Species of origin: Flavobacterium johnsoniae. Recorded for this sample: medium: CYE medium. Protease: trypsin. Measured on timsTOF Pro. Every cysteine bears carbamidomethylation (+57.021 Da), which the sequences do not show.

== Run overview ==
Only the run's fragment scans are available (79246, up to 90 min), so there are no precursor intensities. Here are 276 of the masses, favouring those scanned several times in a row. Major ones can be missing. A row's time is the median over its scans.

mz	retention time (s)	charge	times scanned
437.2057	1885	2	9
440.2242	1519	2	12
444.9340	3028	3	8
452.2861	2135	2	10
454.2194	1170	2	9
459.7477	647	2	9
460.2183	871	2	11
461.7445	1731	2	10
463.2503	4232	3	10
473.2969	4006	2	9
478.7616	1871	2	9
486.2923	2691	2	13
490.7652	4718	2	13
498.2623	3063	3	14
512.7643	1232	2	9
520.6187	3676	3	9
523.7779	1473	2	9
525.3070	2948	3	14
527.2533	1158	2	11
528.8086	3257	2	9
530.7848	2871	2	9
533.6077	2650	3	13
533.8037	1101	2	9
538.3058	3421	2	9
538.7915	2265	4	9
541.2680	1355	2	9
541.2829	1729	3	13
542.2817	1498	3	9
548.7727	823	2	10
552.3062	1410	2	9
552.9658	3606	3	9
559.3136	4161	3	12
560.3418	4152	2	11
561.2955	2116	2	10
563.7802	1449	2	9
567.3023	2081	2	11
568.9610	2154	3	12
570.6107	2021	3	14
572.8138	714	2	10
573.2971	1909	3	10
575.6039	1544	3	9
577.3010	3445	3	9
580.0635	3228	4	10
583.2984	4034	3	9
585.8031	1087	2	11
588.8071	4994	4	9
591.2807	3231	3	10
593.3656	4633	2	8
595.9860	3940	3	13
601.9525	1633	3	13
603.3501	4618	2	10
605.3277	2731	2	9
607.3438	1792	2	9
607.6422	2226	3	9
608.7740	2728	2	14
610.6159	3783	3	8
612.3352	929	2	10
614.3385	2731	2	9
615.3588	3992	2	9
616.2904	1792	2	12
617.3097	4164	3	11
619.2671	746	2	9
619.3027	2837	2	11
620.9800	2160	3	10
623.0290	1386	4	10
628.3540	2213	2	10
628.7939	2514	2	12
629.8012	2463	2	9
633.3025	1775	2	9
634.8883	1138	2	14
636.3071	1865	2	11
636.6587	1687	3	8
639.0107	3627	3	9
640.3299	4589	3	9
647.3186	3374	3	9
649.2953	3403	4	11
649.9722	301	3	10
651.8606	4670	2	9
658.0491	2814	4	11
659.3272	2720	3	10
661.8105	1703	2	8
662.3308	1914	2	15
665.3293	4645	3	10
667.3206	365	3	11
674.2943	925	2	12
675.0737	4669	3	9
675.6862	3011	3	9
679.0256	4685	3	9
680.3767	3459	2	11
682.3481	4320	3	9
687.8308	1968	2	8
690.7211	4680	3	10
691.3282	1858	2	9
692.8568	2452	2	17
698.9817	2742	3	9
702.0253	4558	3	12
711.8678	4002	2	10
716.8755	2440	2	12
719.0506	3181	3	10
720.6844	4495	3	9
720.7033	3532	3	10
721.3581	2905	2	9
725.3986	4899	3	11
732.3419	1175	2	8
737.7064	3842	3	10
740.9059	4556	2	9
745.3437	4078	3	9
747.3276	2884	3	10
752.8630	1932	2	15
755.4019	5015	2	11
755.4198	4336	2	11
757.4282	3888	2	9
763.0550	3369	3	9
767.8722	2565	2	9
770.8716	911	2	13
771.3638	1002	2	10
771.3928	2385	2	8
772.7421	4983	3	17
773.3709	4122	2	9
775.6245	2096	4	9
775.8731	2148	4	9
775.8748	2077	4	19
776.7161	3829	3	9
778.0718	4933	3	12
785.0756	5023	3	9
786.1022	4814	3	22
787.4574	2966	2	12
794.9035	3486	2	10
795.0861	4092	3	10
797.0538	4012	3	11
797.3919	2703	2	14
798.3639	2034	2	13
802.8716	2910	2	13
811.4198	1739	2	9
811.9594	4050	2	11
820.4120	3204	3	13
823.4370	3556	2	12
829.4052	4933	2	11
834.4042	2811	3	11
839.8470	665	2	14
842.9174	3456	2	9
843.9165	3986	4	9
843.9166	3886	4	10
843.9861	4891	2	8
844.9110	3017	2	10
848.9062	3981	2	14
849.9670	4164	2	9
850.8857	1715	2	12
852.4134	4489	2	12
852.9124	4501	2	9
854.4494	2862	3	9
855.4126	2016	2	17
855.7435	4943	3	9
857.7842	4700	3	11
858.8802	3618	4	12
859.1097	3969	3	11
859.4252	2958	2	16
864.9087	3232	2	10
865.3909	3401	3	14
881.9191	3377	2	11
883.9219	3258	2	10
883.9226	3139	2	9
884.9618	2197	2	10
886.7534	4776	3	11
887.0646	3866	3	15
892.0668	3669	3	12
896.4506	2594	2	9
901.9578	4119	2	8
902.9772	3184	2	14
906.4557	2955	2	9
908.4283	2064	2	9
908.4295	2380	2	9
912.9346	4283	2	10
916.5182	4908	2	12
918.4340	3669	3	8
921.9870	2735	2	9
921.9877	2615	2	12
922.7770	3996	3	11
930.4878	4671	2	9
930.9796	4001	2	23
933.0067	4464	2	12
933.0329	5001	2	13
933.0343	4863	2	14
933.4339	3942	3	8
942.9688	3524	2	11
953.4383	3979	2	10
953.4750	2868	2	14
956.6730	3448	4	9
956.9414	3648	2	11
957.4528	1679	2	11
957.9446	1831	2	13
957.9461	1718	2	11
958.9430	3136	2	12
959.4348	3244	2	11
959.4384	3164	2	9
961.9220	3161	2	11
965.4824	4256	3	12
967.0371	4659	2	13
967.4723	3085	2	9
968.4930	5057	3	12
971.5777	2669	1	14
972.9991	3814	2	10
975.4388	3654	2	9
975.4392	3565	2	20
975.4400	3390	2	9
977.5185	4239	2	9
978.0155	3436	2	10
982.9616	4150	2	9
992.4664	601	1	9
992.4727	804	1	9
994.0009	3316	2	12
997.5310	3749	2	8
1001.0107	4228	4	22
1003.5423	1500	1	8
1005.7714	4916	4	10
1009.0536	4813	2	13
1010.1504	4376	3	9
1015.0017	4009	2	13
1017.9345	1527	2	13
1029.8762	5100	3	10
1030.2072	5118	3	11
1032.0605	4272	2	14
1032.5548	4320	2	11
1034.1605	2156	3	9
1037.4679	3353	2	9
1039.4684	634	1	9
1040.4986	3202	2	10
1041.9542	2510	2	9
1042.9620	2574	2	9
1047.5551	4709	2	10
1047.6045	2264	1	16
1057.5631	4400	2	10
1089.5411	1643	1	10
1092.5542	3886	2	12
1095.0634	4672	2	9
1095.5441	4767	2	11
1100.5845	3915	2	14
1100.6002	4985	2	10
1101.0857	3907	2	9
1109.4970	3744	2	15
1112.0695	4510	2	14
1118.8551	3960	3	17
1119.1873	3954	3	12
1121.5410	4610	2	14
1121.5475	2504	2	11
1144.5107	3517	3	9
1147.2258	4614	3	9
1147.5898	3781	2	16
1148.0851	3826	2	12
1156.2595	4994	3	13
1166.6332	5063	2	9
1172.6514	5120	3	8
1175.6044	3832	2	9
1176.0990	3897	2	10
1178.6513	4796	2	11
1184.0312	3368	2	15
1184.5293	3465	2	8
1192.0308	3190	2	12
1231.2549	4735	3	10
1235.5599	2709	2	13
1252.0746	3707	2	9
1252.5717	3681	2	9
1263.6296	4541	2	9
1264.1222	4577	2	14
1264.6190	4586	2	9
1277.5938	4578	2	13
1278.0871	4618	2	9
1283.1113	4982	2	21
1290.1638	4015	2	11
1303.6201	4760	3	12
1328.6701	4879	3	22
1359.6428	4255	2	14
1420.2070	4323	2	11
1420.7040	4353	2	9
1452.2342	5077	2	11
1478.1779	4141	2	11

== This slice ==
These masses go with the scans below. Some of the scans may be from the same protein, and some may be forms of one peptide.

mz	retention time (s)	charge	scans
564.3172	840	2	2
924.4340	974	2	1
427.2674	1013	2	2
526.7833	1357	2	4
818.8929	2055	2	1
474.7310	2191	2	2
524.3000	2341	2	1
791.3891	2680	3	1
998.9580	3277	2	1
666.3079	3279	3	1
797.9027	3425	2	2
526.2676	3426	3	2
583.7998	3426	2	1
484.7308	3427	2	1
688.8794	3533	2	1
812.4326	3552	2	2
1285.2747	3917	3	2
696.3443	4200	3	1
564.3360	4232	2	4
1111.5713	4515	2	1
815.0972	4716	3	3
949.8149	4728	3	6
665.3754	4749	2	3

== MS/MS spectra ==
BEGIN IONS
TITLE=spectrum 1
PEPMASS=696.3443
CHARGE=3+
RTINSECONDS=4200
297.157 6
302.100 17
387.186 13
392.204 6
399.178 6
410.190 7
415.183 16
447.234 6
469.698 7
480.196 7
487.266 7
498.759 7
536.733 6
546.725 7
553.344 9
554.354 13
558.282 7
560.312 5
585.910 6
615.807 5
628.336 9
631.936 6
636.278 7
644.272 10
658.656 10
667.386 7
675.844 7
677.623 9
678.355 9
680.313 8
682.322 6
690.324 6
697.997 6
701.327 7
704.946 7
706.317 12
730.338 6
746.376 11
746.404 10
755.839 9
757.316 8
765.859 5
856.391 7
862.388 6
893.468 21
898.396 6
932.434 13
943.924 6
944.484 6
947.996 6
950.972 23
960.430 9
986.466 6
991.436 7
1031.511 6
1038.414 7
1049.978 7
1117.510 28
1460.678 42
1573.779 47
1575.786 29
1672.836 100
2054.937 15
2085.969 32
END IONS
First choice: GEDIVITEIRDQYYNMK (0.99)
Peak identities: 1117.510: y8, 615.807: y9²⁺, 680.313: y10²⁺, 1460.678: y11, 1573.779: y12, 1672.836: y13, 893.468: y14²⁺, 950.972: y15²⁺, 302.100: b3, 415.183: b4, 387.186: a4

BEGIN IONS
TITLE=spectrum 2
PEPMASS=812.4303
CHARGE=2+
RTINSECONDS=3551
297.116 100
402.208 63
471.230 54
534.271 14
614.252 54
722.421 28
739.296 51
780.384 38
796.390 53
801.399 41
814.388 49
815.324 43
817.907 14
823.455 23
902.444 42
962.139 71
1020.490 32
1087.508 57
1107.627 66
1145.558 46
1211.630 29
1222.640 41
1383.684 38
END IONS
First choice: KLCDNGITTYIIGR (0.90)
Peak identities: 722.421: y6, 823.455: y7, 1107.627: y10, 1222.640: y11, 801.399: b7, 902.444: b8, 614.252: b5-NH3

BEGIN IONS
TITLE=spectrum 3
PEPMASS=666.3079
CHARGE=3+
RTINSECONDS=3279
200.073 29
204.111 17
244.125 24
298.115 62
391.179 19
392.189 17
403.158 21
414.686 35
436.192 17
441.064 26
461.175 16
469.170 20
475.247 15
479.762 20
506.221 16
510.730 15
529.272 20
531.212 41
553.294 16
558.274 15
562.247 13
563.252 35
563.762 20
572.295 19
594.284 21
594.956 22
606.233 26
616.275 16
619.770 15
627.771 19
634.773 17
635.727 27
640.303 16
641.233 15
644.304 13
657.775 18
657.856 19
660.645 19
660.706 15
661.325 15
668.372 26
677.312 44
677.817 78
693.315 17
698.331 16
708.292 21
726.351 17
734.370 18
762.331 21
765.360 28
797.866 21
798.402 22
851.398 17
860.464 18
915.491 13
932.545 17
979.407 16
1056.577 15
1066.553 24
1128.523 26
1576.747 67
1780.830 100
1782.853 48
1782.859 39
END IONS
First choice: SEWQLVESEENFKDEK (0.90)
Peak identities: 391.179: y3, 563.252: y9²⁺, 627.771: y10²⁺, 677.312: y11²⁺, 797.866: y13²⁺, 1780.830: y14, 594.284: y14³⁺, 403.158: b3, 531.212: b4, 644.304: b5, 510.730: y8-H2O²⁺, 1576.747: y13-H2O, 726.351: b6-NH3

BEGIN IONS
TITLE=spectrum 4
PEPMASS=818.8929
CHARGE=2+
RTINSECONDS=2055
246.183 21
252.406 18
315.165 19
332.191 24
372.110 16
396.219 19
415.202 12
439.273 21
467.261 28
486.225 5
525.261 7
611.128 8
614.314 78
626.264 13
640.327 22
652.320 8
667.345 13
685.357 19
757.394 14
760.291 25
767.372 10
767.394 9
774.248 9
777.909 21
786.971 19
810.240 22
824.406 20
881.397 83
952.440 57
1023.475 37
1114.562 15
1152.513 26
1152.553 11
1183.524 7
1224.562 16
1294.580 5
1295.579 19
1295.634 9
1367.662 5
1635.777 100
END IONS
First choice: ASLAAAEAANN(deam)QDYVK (0.60) or ASLAAAEAAN(deam)NQDYVK (0.25) or ASLAAAEAANNQ(deam)DYVK (0.10)
Peak identities (first sequence): 246.183: y2, 652.320: y5, 767.372: y6, 881.397: y7, 952.440: y8, 1023.475: y9, 1152.513: y10, 1294.580: y12, 614.314: b7, 685.357: b8, 396.219: b5-H2O, 467.261: b6-H2O, 667.345: b8-H2O

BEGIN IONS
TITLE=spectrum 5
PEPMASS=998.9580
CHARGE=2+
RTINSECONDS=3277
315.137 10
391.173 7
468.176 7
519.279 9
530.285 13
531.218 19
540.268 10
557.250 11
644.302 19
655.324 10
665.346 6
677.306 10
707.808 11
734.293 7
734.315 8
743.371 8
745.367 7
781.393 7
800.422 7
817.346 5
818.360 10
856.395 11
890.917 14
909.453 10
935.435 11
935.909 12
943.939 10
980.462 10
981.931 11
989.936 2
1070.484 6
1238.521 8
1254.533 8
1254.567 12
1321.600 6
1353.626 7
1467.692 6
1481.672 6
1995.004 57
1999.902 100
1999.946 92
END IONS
The same neutral mass as scan 3, at another charge and at about the same time. Shared peaks include that scan's b4, b5 and y11²⁺.
First choice: SEWQLVESEENFKDEK (0.90)
Peak identities: 519.279: y4, 1254.533: y10, 1353.626: y11, 677.306: y11²⁺, 890.917: y14²⁺, 531.218: b4, 644.302: b5, 743.371: b6, 1070.484: b9-H2O, 989.936: p-H2O²⁺

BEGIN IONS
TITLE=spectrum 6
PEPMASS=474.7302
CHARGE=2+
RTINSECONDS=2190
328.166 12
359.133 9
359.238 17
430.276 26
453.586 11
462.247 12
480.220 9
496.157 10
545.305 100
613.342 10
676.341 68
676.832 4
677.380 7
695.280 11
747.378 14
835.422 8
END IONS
First choice: GGSAMDAIAR (0.99)
Peak identities: 359.238: y3, 430.276: y4, 545.305: y5, 676.341: y6, 747.378: y7

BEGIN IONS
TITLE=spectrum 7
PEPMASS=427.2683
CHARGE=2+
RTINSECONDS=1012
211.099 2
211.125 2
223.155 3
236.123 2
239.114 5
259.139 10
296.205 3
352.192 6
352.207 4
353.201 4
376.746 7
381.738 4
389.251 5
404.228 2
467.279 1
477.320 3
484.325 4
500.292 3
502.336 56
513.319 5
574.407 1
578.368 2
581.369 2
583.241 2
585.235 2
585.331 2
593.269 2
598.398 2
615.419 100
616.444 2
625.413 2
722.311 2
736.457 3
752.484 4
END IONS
First choice: THIIITR (0.99)
Peak identities: 389.251: y3, 502.336: y4, 615.419: y5, 752.484: y6, 376.746: y6²⁺, 239.114: b2, 578.368: b5, 259.139: y2-NH3, 484.325: y4-H2O, 598.398: y5-NH3, 477.320: int. HIII

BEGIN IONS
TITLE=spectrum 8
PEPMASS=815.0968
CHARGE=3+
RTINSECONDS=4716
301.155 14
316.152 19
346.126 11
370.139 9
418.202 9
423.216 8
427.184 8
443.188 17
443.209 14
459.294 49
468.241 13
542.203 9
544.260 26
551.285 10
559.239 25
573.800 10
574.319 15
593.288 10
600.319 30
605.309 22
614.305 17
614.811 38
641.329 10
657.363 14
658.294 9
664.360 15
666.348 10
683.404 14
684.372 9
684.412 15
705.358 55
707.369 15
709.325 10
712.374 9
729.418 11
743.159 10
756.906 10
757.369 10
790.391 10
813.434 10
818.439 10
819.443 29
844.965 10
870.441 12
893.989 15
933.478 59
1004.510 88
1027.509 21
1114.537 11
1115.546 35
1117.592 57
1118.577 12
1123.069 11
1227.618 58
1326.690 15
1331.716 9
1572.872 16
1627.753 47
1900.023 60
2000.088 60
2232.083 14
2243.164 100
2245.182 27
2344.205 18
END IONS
First choice: VTDEVNVDNKLVLADLMDLAQK (0.99)
Peak identities: 459.294: y4, 574.319: y5, 705.358: y6, 818.439: y7, 933.478: y8, 1004.510: y9, 1117.592: y10, 729.418: y13²⁺, 1900.023: y17, 2243.164: y20, 2344.205: y21, 316.152: b3, 544.260: b5, 658.294: b6, 757.369: b7, 1114.537: b10, 1227.618: b11, 614.305: b11²⁺, 1326.690: b12, 813.434: b15²⁺, 600.319: y11-NH3²⁺, 427.184: b4-H2O, 605.309: b11-H2O²⁺, 346.126: int. TDE, 443.188: int. NVDN

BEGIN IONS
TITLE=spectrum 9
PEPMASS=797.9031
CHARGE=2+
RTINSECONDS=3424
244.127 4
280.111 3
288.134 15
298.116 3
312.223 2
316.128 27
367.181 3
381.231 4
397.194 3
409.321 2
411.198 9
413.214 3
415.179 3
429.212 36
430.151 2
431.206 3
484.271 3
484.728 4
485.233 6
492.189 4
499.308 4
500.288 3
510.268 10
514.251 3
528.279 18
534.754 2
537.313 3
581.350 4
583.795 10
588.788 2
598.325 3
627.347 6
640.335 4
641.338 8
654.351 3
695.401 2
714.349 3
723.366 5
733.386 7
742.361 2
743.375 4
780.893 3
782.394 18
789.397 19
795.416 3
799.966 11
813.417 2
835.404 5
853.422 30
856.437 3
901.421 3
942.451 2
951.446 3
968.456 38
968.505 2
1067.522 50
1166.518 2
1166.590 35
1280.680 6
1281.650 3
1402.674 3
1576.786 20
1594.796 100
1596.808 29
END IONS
First choice: EWIVVDAEGHNLGR (0.99)
Peak identities: 782.394: y7, 853.422: y8, 968.456: y9, 484.728: y9²⁺, 1067.522: y10, 1166.590: y11, 583.795: y11²⁺, 640.335: y12²⁺, 733.386: y13²⁺, 316.128: b2, 429.212: b3, 528.279: b4, 627.347: b5, 813.417: b7, 942.451: b8, 835.404: y8-H2O, 298.116: b2-H2O, 411.198: b3-H2O, 510.268: b4-H2O, 795.416: b7-H2O, 1402.674: b13-H2O, 288.134: a2, 500.288: a4, 789.397: p-NH3²⁺, 1594.796: p, 415.179: int. VDAE

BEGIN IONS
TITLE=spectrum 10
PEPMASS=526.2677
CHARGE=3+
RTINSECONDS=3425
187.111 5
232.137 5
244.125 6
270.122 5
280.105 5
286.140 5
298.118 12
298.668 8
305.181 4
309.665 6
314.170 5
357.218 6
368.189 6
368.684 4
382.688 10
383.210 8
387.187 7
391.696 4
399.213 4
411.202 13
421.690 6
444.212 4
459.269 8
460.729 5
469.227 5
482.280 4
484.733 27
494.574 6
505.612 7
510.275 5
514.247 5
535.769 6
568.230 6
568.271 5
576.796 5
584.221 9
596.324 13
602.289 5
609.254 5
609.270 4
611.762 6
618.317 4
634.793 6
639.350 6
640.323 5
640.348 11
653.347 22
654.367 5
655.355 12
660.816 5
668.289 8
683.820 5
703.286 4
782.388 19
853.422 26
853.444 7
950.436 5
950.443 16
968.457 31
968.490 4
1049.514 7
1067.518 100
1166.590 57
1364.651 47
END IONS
Relative to scan 9, this peptide measures about 18.01 Da lighter. Recurring here: that scan's y7, y8, y9, y9²⁺, y10, y11 and y12²⁺. Shifted by that mass: scan 9's b2 to 298.118, b3 to 411.202, b4 to 510.275.
First choice: (pyro)-EWIVVDAEGHNLGR (0.70)
Peak identities: 232.137: y2, 459.269: y4, 596.324: y5, 298.668: y5²⁺, 653.347: y6, 782.388: y7, 391.696: y7²⁺, 853.422: y8, 968.457: y9, 484.733: y9²⁺, 1067.518: y10, 1166.590: y11, 640.348: y12²⁺, 298.118: b2, 411.202: b3, 510.275: b4, 382.688: y7-H2O²⁺, 950.443: y9-H2O, 1049.514: y10-H2O, 280.105: b2-H2O, 270.122: a2, 383.210: a3, 286.140: int. VDA, 314.170: int. VVD

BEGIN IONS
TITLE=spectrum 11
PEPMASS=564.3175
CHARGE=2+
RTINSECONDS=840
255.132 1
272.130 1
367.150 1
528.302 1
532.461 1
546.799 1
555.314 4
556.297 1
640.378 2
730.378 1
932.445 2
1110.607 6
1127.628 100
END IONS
First choice: QRLELAQNR (0.90)
Peak identities: 730.378: y6, 640.378: b5, 272.130: y2-NH3, 555.314: p-H2O²⁺, 1127.628: p

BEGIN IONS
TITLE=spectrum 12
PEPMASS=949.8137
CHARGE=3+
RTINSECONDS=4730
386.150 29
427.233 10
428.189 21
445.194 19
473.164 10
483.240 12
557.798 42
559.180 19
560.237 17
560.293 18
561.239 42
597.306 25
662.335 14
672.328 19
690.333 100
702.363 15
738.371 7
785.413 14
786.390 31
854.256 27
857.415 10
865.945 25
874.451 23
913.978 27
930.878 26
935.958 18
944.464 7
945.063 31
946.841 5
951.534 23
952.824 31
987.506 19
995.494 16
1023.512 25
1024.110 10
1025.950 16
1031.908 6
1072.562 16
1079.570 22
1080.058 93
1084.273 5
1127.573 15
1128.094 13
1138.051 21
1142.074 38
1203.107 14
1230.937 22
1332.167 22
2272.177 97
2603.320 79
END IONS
First choice: MINSMLLANEFINELPKGETPQETK (0.60)
Peak identities: 557.798: y10²⁺, 865.945: y15²⁺, 987.506: y17²⁺, 1079.570: y19²⁺, 2603.320: y23, 690.333: b6, 874.451: b8, 1127.573: y20-NH3²⁺, 428.189: b4-H2O, 672.328: b6-H2O, 785.413: b7-H2O, 786.390: b7-NH3, 857.415: b8-NH3

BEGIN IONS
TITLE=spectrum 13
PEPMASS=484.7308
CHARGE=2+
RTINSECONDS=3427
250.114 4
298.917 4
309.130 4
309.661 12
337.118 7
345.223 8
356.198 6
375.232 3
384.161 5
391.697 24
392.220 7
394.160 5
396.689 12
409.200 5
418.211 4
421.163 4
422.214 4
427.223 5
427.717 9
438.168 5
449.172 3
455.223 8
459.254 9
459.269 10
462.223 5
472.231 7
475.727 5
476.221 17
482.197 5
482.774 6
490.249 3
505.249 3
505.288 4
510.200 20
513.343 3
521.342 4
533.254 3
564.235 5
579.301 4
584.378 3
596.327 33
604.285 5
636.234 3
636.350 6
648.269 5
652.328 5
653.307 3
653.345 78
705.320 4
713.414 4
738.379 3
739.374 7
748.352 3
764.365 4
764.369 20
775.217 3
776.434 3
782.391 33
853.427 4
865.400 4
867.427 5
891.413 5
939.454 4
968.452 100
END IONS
First choice: DAEGHNLGR (0.99)
Peak identities: 345.223: y3, 459.269: y4, 596.327: y5, 653.345: y6, 782.391: y7, 391.697: y7²⁺, 853.427: y8, 427.223: y8²⁺, 510.200: b5, 579.301: y5-NH3, 764.369: y7-H2O, 418.211: y8-H2O²⁺, 482.197: a5, 475.727: p-H2O²⁺, 476.221: p-NH3²⁺, 968.452: p, 309.130: int. GHN, 422.214: int. GHNL

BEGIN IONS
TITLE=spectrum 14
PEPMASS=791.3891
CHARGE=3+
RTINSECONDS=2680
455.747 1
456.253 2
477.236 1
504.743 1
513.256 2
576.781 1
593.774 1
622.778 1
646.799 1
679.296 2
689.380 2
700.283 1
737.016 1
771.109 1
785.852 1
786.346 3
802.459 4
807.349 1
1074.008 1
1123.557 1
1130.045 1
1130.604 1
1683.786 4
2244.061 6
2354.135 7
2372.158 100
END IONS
First choice: KPSYTPHVDCGDNVIVINSEK (0.90)
Peak identities: 477.236: y4, 689.380: y6, 802.459: y7, 1130.604: y10, 1074.008: y19²⁺, 2244.061: y20, 455.747: b8²⁺, 513.256: b9²⁺, 679.296: b12²⁺, 785.852: b14²⁺, 1683.786: b15, 504.743: b9-NH3²⁺, 2372.158: p

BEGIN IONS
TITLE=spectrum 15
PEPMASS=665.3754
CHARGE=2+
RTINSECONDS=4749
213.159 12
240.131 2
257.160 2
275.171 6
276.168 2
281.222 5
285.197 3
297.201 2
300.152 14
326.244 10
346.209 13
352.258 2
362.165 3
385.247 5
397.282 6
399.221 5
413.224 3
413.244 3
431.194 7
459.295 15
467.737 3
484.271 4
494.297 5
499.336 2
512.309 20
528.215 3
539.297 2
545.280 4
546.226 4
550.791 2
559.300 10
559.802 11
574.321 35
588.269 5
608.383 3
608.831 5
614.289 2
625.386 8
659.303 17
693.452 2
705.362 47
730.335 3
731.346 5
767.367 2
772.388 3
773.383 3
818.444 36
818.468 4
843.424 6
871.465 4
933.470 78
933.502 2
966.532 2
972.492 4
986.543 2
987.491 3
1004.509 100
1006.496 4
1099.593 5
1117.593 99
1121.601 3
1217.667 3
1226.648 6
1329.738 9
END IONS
Against scan 8, the neutral mass is about 1113.53 Da lighter. Shared peaks include scan 8's y4, y5, y6, y7, y8, y9 and y10. Shifted by that mass: that scan's b12 to 213.159 (b2 here).
First choice: LVLADLMDLAQK (0.99)
Peak identities: 275.171: y2, 346.209: y3, 459.295: y4, 574.321: y5, 705.362: y6, 818.444: y7, 933.470: y8, 1004.509: y9, 1117.593: y10, 559.300: y10²⁺, 608.831: y11²⁺, 213.159: b2, 326.244: b3, 397.282: b4, 512.309: b5, 625.386: b6, 871.465: b8, 257.160: y2-H2O, 987.491: y9-NH3, 1099.593: y10-H2O, 550.791: y10-NH3²⁺, 494.297: b5-H2O, 966.532: b9-H2O, 1329.738: p, 399.221: int. VLAD, 431.194: int. ADLM, 559.802: y10²⁺ isotope

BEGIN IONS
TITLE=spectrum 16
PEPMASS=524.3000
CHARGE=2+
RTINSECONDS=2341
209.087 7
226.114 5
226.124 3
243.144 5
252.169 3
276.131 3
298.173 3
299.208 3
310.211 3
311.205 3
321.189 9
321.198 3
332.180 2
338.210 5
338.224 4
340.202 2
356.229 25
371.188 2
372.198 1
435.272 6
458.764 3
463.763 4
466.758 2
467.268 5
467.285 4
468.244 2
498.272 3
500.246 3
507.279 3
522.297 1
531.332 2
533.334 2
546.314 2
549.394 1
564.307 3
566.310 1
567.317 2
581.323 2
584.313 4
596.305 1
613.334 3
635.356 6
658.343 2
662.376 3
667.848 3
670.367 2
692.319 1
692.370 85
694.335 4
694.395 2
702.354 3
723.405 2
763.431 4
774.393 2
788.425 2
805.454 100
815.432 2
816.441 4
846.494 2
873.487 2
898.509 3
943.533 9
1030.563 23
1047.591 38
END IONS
First choice: NKLGAELFR (0.99)
Peak identities: 435.272: y3, 564.307: y4, 635.356: y5, 692.370: y6, 805.454: y7, 467.285: y8²⁺, 243.144: b2, 356.229: b3, 613.334: b6, 873.487: b8, 546.314: y4-H2O, 788.425: y7-NH3, 458.764: y8-NH3²⁺, 226.114: b2-NH3, 338.224: b3-H2O, 467.268: b5-NH3, 596.305: b6-NH3, 1047.591: p, 299.208: int. KLG

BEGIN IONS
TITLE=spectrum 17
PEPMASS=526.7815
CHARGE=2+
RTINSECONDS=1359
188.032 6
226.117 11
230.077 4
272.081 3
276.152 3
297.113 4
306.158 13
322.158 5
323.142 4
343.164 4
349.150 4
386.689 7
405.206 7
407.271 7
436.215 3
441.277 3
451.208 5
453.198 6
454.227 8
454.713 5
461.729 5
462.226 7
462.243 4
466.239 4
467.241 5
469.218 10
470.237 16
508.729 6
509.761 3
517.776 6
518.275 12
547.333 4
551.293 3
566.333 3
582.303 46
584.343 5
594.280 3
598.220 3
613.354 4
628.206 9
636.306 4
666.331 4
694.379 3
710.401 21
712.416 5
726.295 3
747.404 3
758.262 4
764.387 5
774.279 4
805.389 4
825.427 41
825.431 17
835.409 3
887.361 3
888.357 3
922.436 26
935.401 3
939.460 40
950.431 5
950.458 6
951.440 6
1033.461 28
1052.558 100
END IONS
First choice: LNDKIYMR (0.99)
Peak identities: 306.158: y2, 469.218: y3, 582.303: y4, 710.401: y5, 825.427: y6, 939.460: y7, 470.237: y7²⁺, 343.164: b3, 584.343: b5, 747.404: b6, 451.208: y3-H2O, 922.436: y7-NH3, 461.729: y7-NH3²⁺, 454.227: b4-NH3, 566.333: b5-H2O, 517.776: p-H2O²⁺, 518.275: p-NH3²⁺, 1052.558: p, 230.077: int. ND

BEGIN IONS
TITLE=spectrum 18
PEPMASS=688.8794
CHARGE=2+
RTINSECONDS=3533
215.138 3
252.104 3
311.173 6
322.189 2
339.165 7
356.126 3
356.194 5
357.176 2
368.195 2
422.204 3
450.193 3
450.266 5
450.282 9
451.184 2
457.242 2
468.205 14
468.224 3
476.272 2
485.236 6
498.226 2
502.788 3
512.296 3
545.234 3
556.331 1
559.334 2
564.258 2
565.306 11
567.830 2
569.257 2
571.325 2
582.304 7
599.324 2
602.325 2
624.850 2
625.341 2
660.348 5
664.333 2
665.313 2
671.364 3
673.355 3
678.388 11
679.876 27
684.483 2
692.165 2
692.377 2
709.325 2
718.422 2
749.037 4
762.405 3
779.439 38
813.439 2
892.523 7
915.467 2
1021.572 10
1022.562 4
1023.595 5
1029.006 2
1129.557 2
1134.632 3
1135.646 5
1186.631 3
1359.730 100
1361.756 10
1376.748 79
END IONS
First choice: QNLEITLDKFR (0.99)
Peak identities: 322.189: y2, 450.282: y3, 565.306: y4, 678.388: y5, 779.439: y6, 892.523: y7, 1021.572: y8, 1134.632: y9, 567.830: y9²⁺, 624.850: y10²⁺, 356.194: b3, 485.236: b4, 762.405: y6-NH3, 339.165: b3-NH3, 468.205: b4-NH3, 457.242: a4, 679.876: p-H2O²⁺, 1376.748: p, 357.176: int. NLE

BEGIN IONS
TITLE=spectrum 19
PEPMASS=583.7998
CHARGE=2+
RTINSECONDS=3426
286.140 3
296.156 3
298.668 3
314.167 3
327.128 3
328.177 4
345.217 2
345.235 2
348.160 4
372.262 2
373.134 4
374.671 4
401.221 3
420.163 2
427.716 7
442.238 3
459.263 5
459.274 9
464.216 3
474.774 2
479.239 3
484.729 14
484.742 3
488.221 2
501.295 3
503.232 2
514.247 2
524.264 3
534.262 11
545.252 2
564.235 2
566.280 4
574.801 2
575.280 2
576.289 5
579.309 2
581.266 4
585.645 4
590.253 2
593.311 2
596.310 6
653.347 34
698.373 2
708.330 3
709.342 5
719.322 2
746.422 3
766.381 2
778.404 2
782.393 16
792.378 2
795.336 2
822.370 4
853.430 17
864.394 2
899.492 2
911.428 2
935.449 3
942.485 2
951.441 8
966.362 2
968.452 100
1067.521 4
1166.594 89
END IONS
Against scan 13, this peptide measures about 198.14 Da heavier. Shared peaks include scan 13's y4, y6, y7 and y8. Moved by the same mass: scan 13's b5 to 708.330 (b7 here).
First choice: VVDAEGHNLGR (0.99)
Peak identities: 459.263: y4, 298.668: y5²⁺, 653.347: y6, 782.393: y7, 853.430: y8, 968.452: y9, 484.729: y9²⁺, 1067.521: y10, 534.262: y10²⁺, 314.167: b3, 514.247: b5, 708.330: b7, 822.370: b8, 935.449: b9, 442.238: y4-NH3, 579.309: y5-NH3, 951.441: y9-NH3, 296.156: b3-H2O, 488.221: b10-NH3²⁺, 574.801: p-H2O²⁺, 575.280: p-NH3²⁺, 1166.594: p, 286.140: int. VDA, 373.134: int. DAEG

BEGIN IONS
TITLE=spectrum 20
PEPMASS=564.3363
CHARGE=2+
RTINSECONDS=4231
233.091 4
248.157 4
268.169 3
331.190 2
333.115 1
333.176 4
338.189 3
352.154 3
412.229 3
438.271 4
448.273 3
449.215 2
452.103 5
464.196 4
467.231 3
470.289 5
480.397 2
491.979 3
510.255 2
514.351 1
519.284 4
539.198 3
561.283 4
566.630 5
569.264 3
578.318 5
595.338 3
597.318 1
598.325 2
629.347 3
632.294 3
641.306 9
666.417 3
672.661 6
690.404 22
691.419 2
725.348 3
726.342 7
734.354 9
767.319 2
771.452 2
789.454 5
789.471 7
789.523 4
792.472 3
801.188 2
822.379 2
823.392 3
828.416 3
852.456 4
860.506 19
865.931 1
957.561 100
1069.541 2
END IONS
First choice: GIPAVIESITK (0.99)
Peak identities: 248.157: y2, 448.273: y4, 690.404: y6, 789.471: y7, 860.506: y8, 957.561: y9, 268.169: b3, 438.271: b5, 771.452: y7-H2O

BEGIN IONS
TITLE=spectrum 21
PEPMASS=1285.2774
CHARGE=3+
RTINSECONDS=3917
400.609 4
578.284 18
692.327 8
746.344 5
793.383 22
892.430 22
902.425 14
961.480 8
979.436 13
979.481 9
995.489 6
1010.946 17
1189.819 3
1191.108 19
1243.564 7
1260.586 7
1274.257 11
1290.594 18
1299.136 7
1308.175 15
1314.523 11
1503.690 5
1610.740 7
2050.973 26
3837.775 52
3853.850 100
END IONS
First choice: NNSTISETNVTVGNAGMLPTATASVTDNNSVTNSSQTR (0.60)
Peak identities: 578.284: y5, 692.327: y6, 793.383: y7, 979.481: y9, 2050.973: y20, 746.344: b7, 1260.586: b12, 961.480: y9-H2O, 1610.740: y32-NH3²⁺, 1243.564: b12-NH3

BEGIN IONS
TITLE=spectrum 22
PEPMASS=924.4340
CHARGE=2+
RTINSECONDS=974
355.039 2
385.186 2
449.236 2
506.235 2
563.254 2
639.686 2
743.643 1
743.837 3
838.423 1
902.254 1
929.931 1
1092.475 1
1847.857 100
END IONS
First choice: RSFDGAQYSSGSGVSSQK (0.60)
Peak identities: 449.236: y4, 506.235: b4, 563.254: b5, 743.837: b15²⁺, 1847.857: p

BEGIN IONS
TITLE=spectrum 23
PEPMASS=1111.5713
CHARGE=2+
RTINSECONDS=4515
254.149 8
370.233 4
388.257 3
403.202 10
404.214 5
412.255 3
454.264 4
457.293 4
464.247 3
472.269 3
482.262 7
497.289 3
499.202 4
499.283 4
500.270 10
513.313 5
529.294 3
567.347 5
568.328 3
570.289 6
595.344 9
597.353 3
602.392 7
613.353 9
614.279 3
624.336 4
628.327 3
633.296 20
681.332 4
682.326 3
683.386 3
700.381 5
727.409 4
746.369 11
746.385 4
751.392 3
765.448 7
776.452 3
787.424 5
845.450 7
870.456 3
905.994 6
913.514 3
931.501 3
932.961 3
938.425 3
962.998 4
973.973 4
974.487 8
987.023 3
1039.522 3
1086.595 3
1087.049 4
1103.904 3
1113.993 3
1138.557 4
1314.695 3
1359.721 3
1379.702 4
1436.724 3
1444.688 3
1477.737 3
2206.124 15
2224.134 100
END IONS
First choice: EGITVLSSGLQYEVLTEGNGR (0.90)
Peak identities: 403.202: y4, 633.296: y6, 746.385: y7, 845.450: y8, 974.487: y9, 500.270: b5, 613.353: b6, 700.381: b7, 787.424: b8, 681.332: y12-NH3²⁺, 482.262: b5-H2O, 595.344: b6-H2O

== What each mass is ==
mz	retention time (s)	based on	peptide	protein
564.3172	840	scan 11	QRLELAQNR	Outer membrane protein TolC (A0A1M5SL23)
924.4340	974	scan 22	RSFDGAQYSSGSGVSSQK (uncertain)	Type IX secretion system membrane protein PorP/SprF (A5FJB8), if the peptide is right
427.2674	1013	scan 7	THIIITR	Dihydrofolate reductase (A0A1M6QVM8)
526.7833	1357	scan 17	LNDKIYMR	rplM
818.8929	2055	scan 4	ASLAAAEAANN(deam)QDYVK (site uncertain)	DUF2911 domain-containing protein (A0A1M5V0K1)
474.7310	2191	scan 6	GGSAMDAIAR	atpE
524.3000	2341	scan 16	NKLGAELFR	rplM
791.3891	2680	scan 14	KPSYTPHVDCGDNVIVINSEK	rplM
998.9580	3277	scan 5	SEWQLVESEENFKDEK	Dihydrofolate reductase (A0A1M6QVM8)
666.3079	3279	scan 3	SEWQLVESEENFKDEK	Dihydrofolate reductase (A0A1M6QVM8)
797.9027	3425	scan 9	EWIVVDAEGHNLGR	rplM
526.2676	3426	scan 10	(pyro)-EWIVVDAEGHNLGR (uncertain)	rplM, if the peptide is right
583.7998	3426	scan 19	VVDAEGHNLGR	rplM
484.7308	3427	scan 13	DAEGHNLGR	rplM
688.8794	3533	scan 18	QNLEITLDKFR	Outer membrane protein TolC (A0A1M5SL23)
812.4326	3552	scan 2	KLCDNGITTYIIGR	Short-chain dehydrogenase/reductase SDR (A5FIE3)
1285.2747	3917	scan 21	NNSTISETNVTVGNAGMLPTATASVTDNNSVTNSSQTR (uncertain)	Outer membrane protein TolC (A0A1M5SL23), if the peptide is right
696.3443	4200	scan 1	GEDIVITEIRDQYYNMK	pepT
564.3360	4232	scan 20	GIPAVIESITK	Short-chain dehydrogenase/reductase SDR (A5FIE3)
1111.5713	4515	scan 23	EGITVLSSGLQYEVLTEGNGR	Peptidyl-prolyl cis-trans isomerase (A5FCZ3)
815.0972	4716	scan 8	VTDEVNVDNKLVLADLMDLAQK	Outer membrane protein TolC (A0A1M5SL23)
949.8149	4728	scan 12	MINSMLLANEFINELPKGETPQETK (uncertain)	pepT, if the peptide is right
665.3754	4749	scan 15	LVLADLMDLAQK	Outer membrane protein TolC (A0A1M5SL23)

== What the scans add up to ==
- Scans 2 and 20: 2 peptides of Short-chain dehydrogenase/reductase SDR (Fjoh_1994, A5FIE3). These scans cover residues 22-35 and 63-73 of its 245 residues.
- Scans 3, 5 and 7: 2 peptides of Dihydrofolate reductase (SAMN05444388_101473, A0A1M6QVM8). These scans cover residues 58-64 and 132-147 of its 160 residues.
- Scans 8, 11, 15 and 18: 4 peptides of Outer membrane protein TolC (SAMN05444388_11041, A0A1M5SL23). These scans cover residues 171-179, 232-253 and 380-390 of its 436 residues. Scan 21 may belong here too.
- Scans 9, 13, 14, 16, 17 and 19: 6 peptides of Large ribosomal subunit protein uL13 (rplM, A0A1M5GAA6). These scans cover residues 19-32, 46-66, 74-81 and 117-125 of its 151 residues. Scan 10 may belong here too.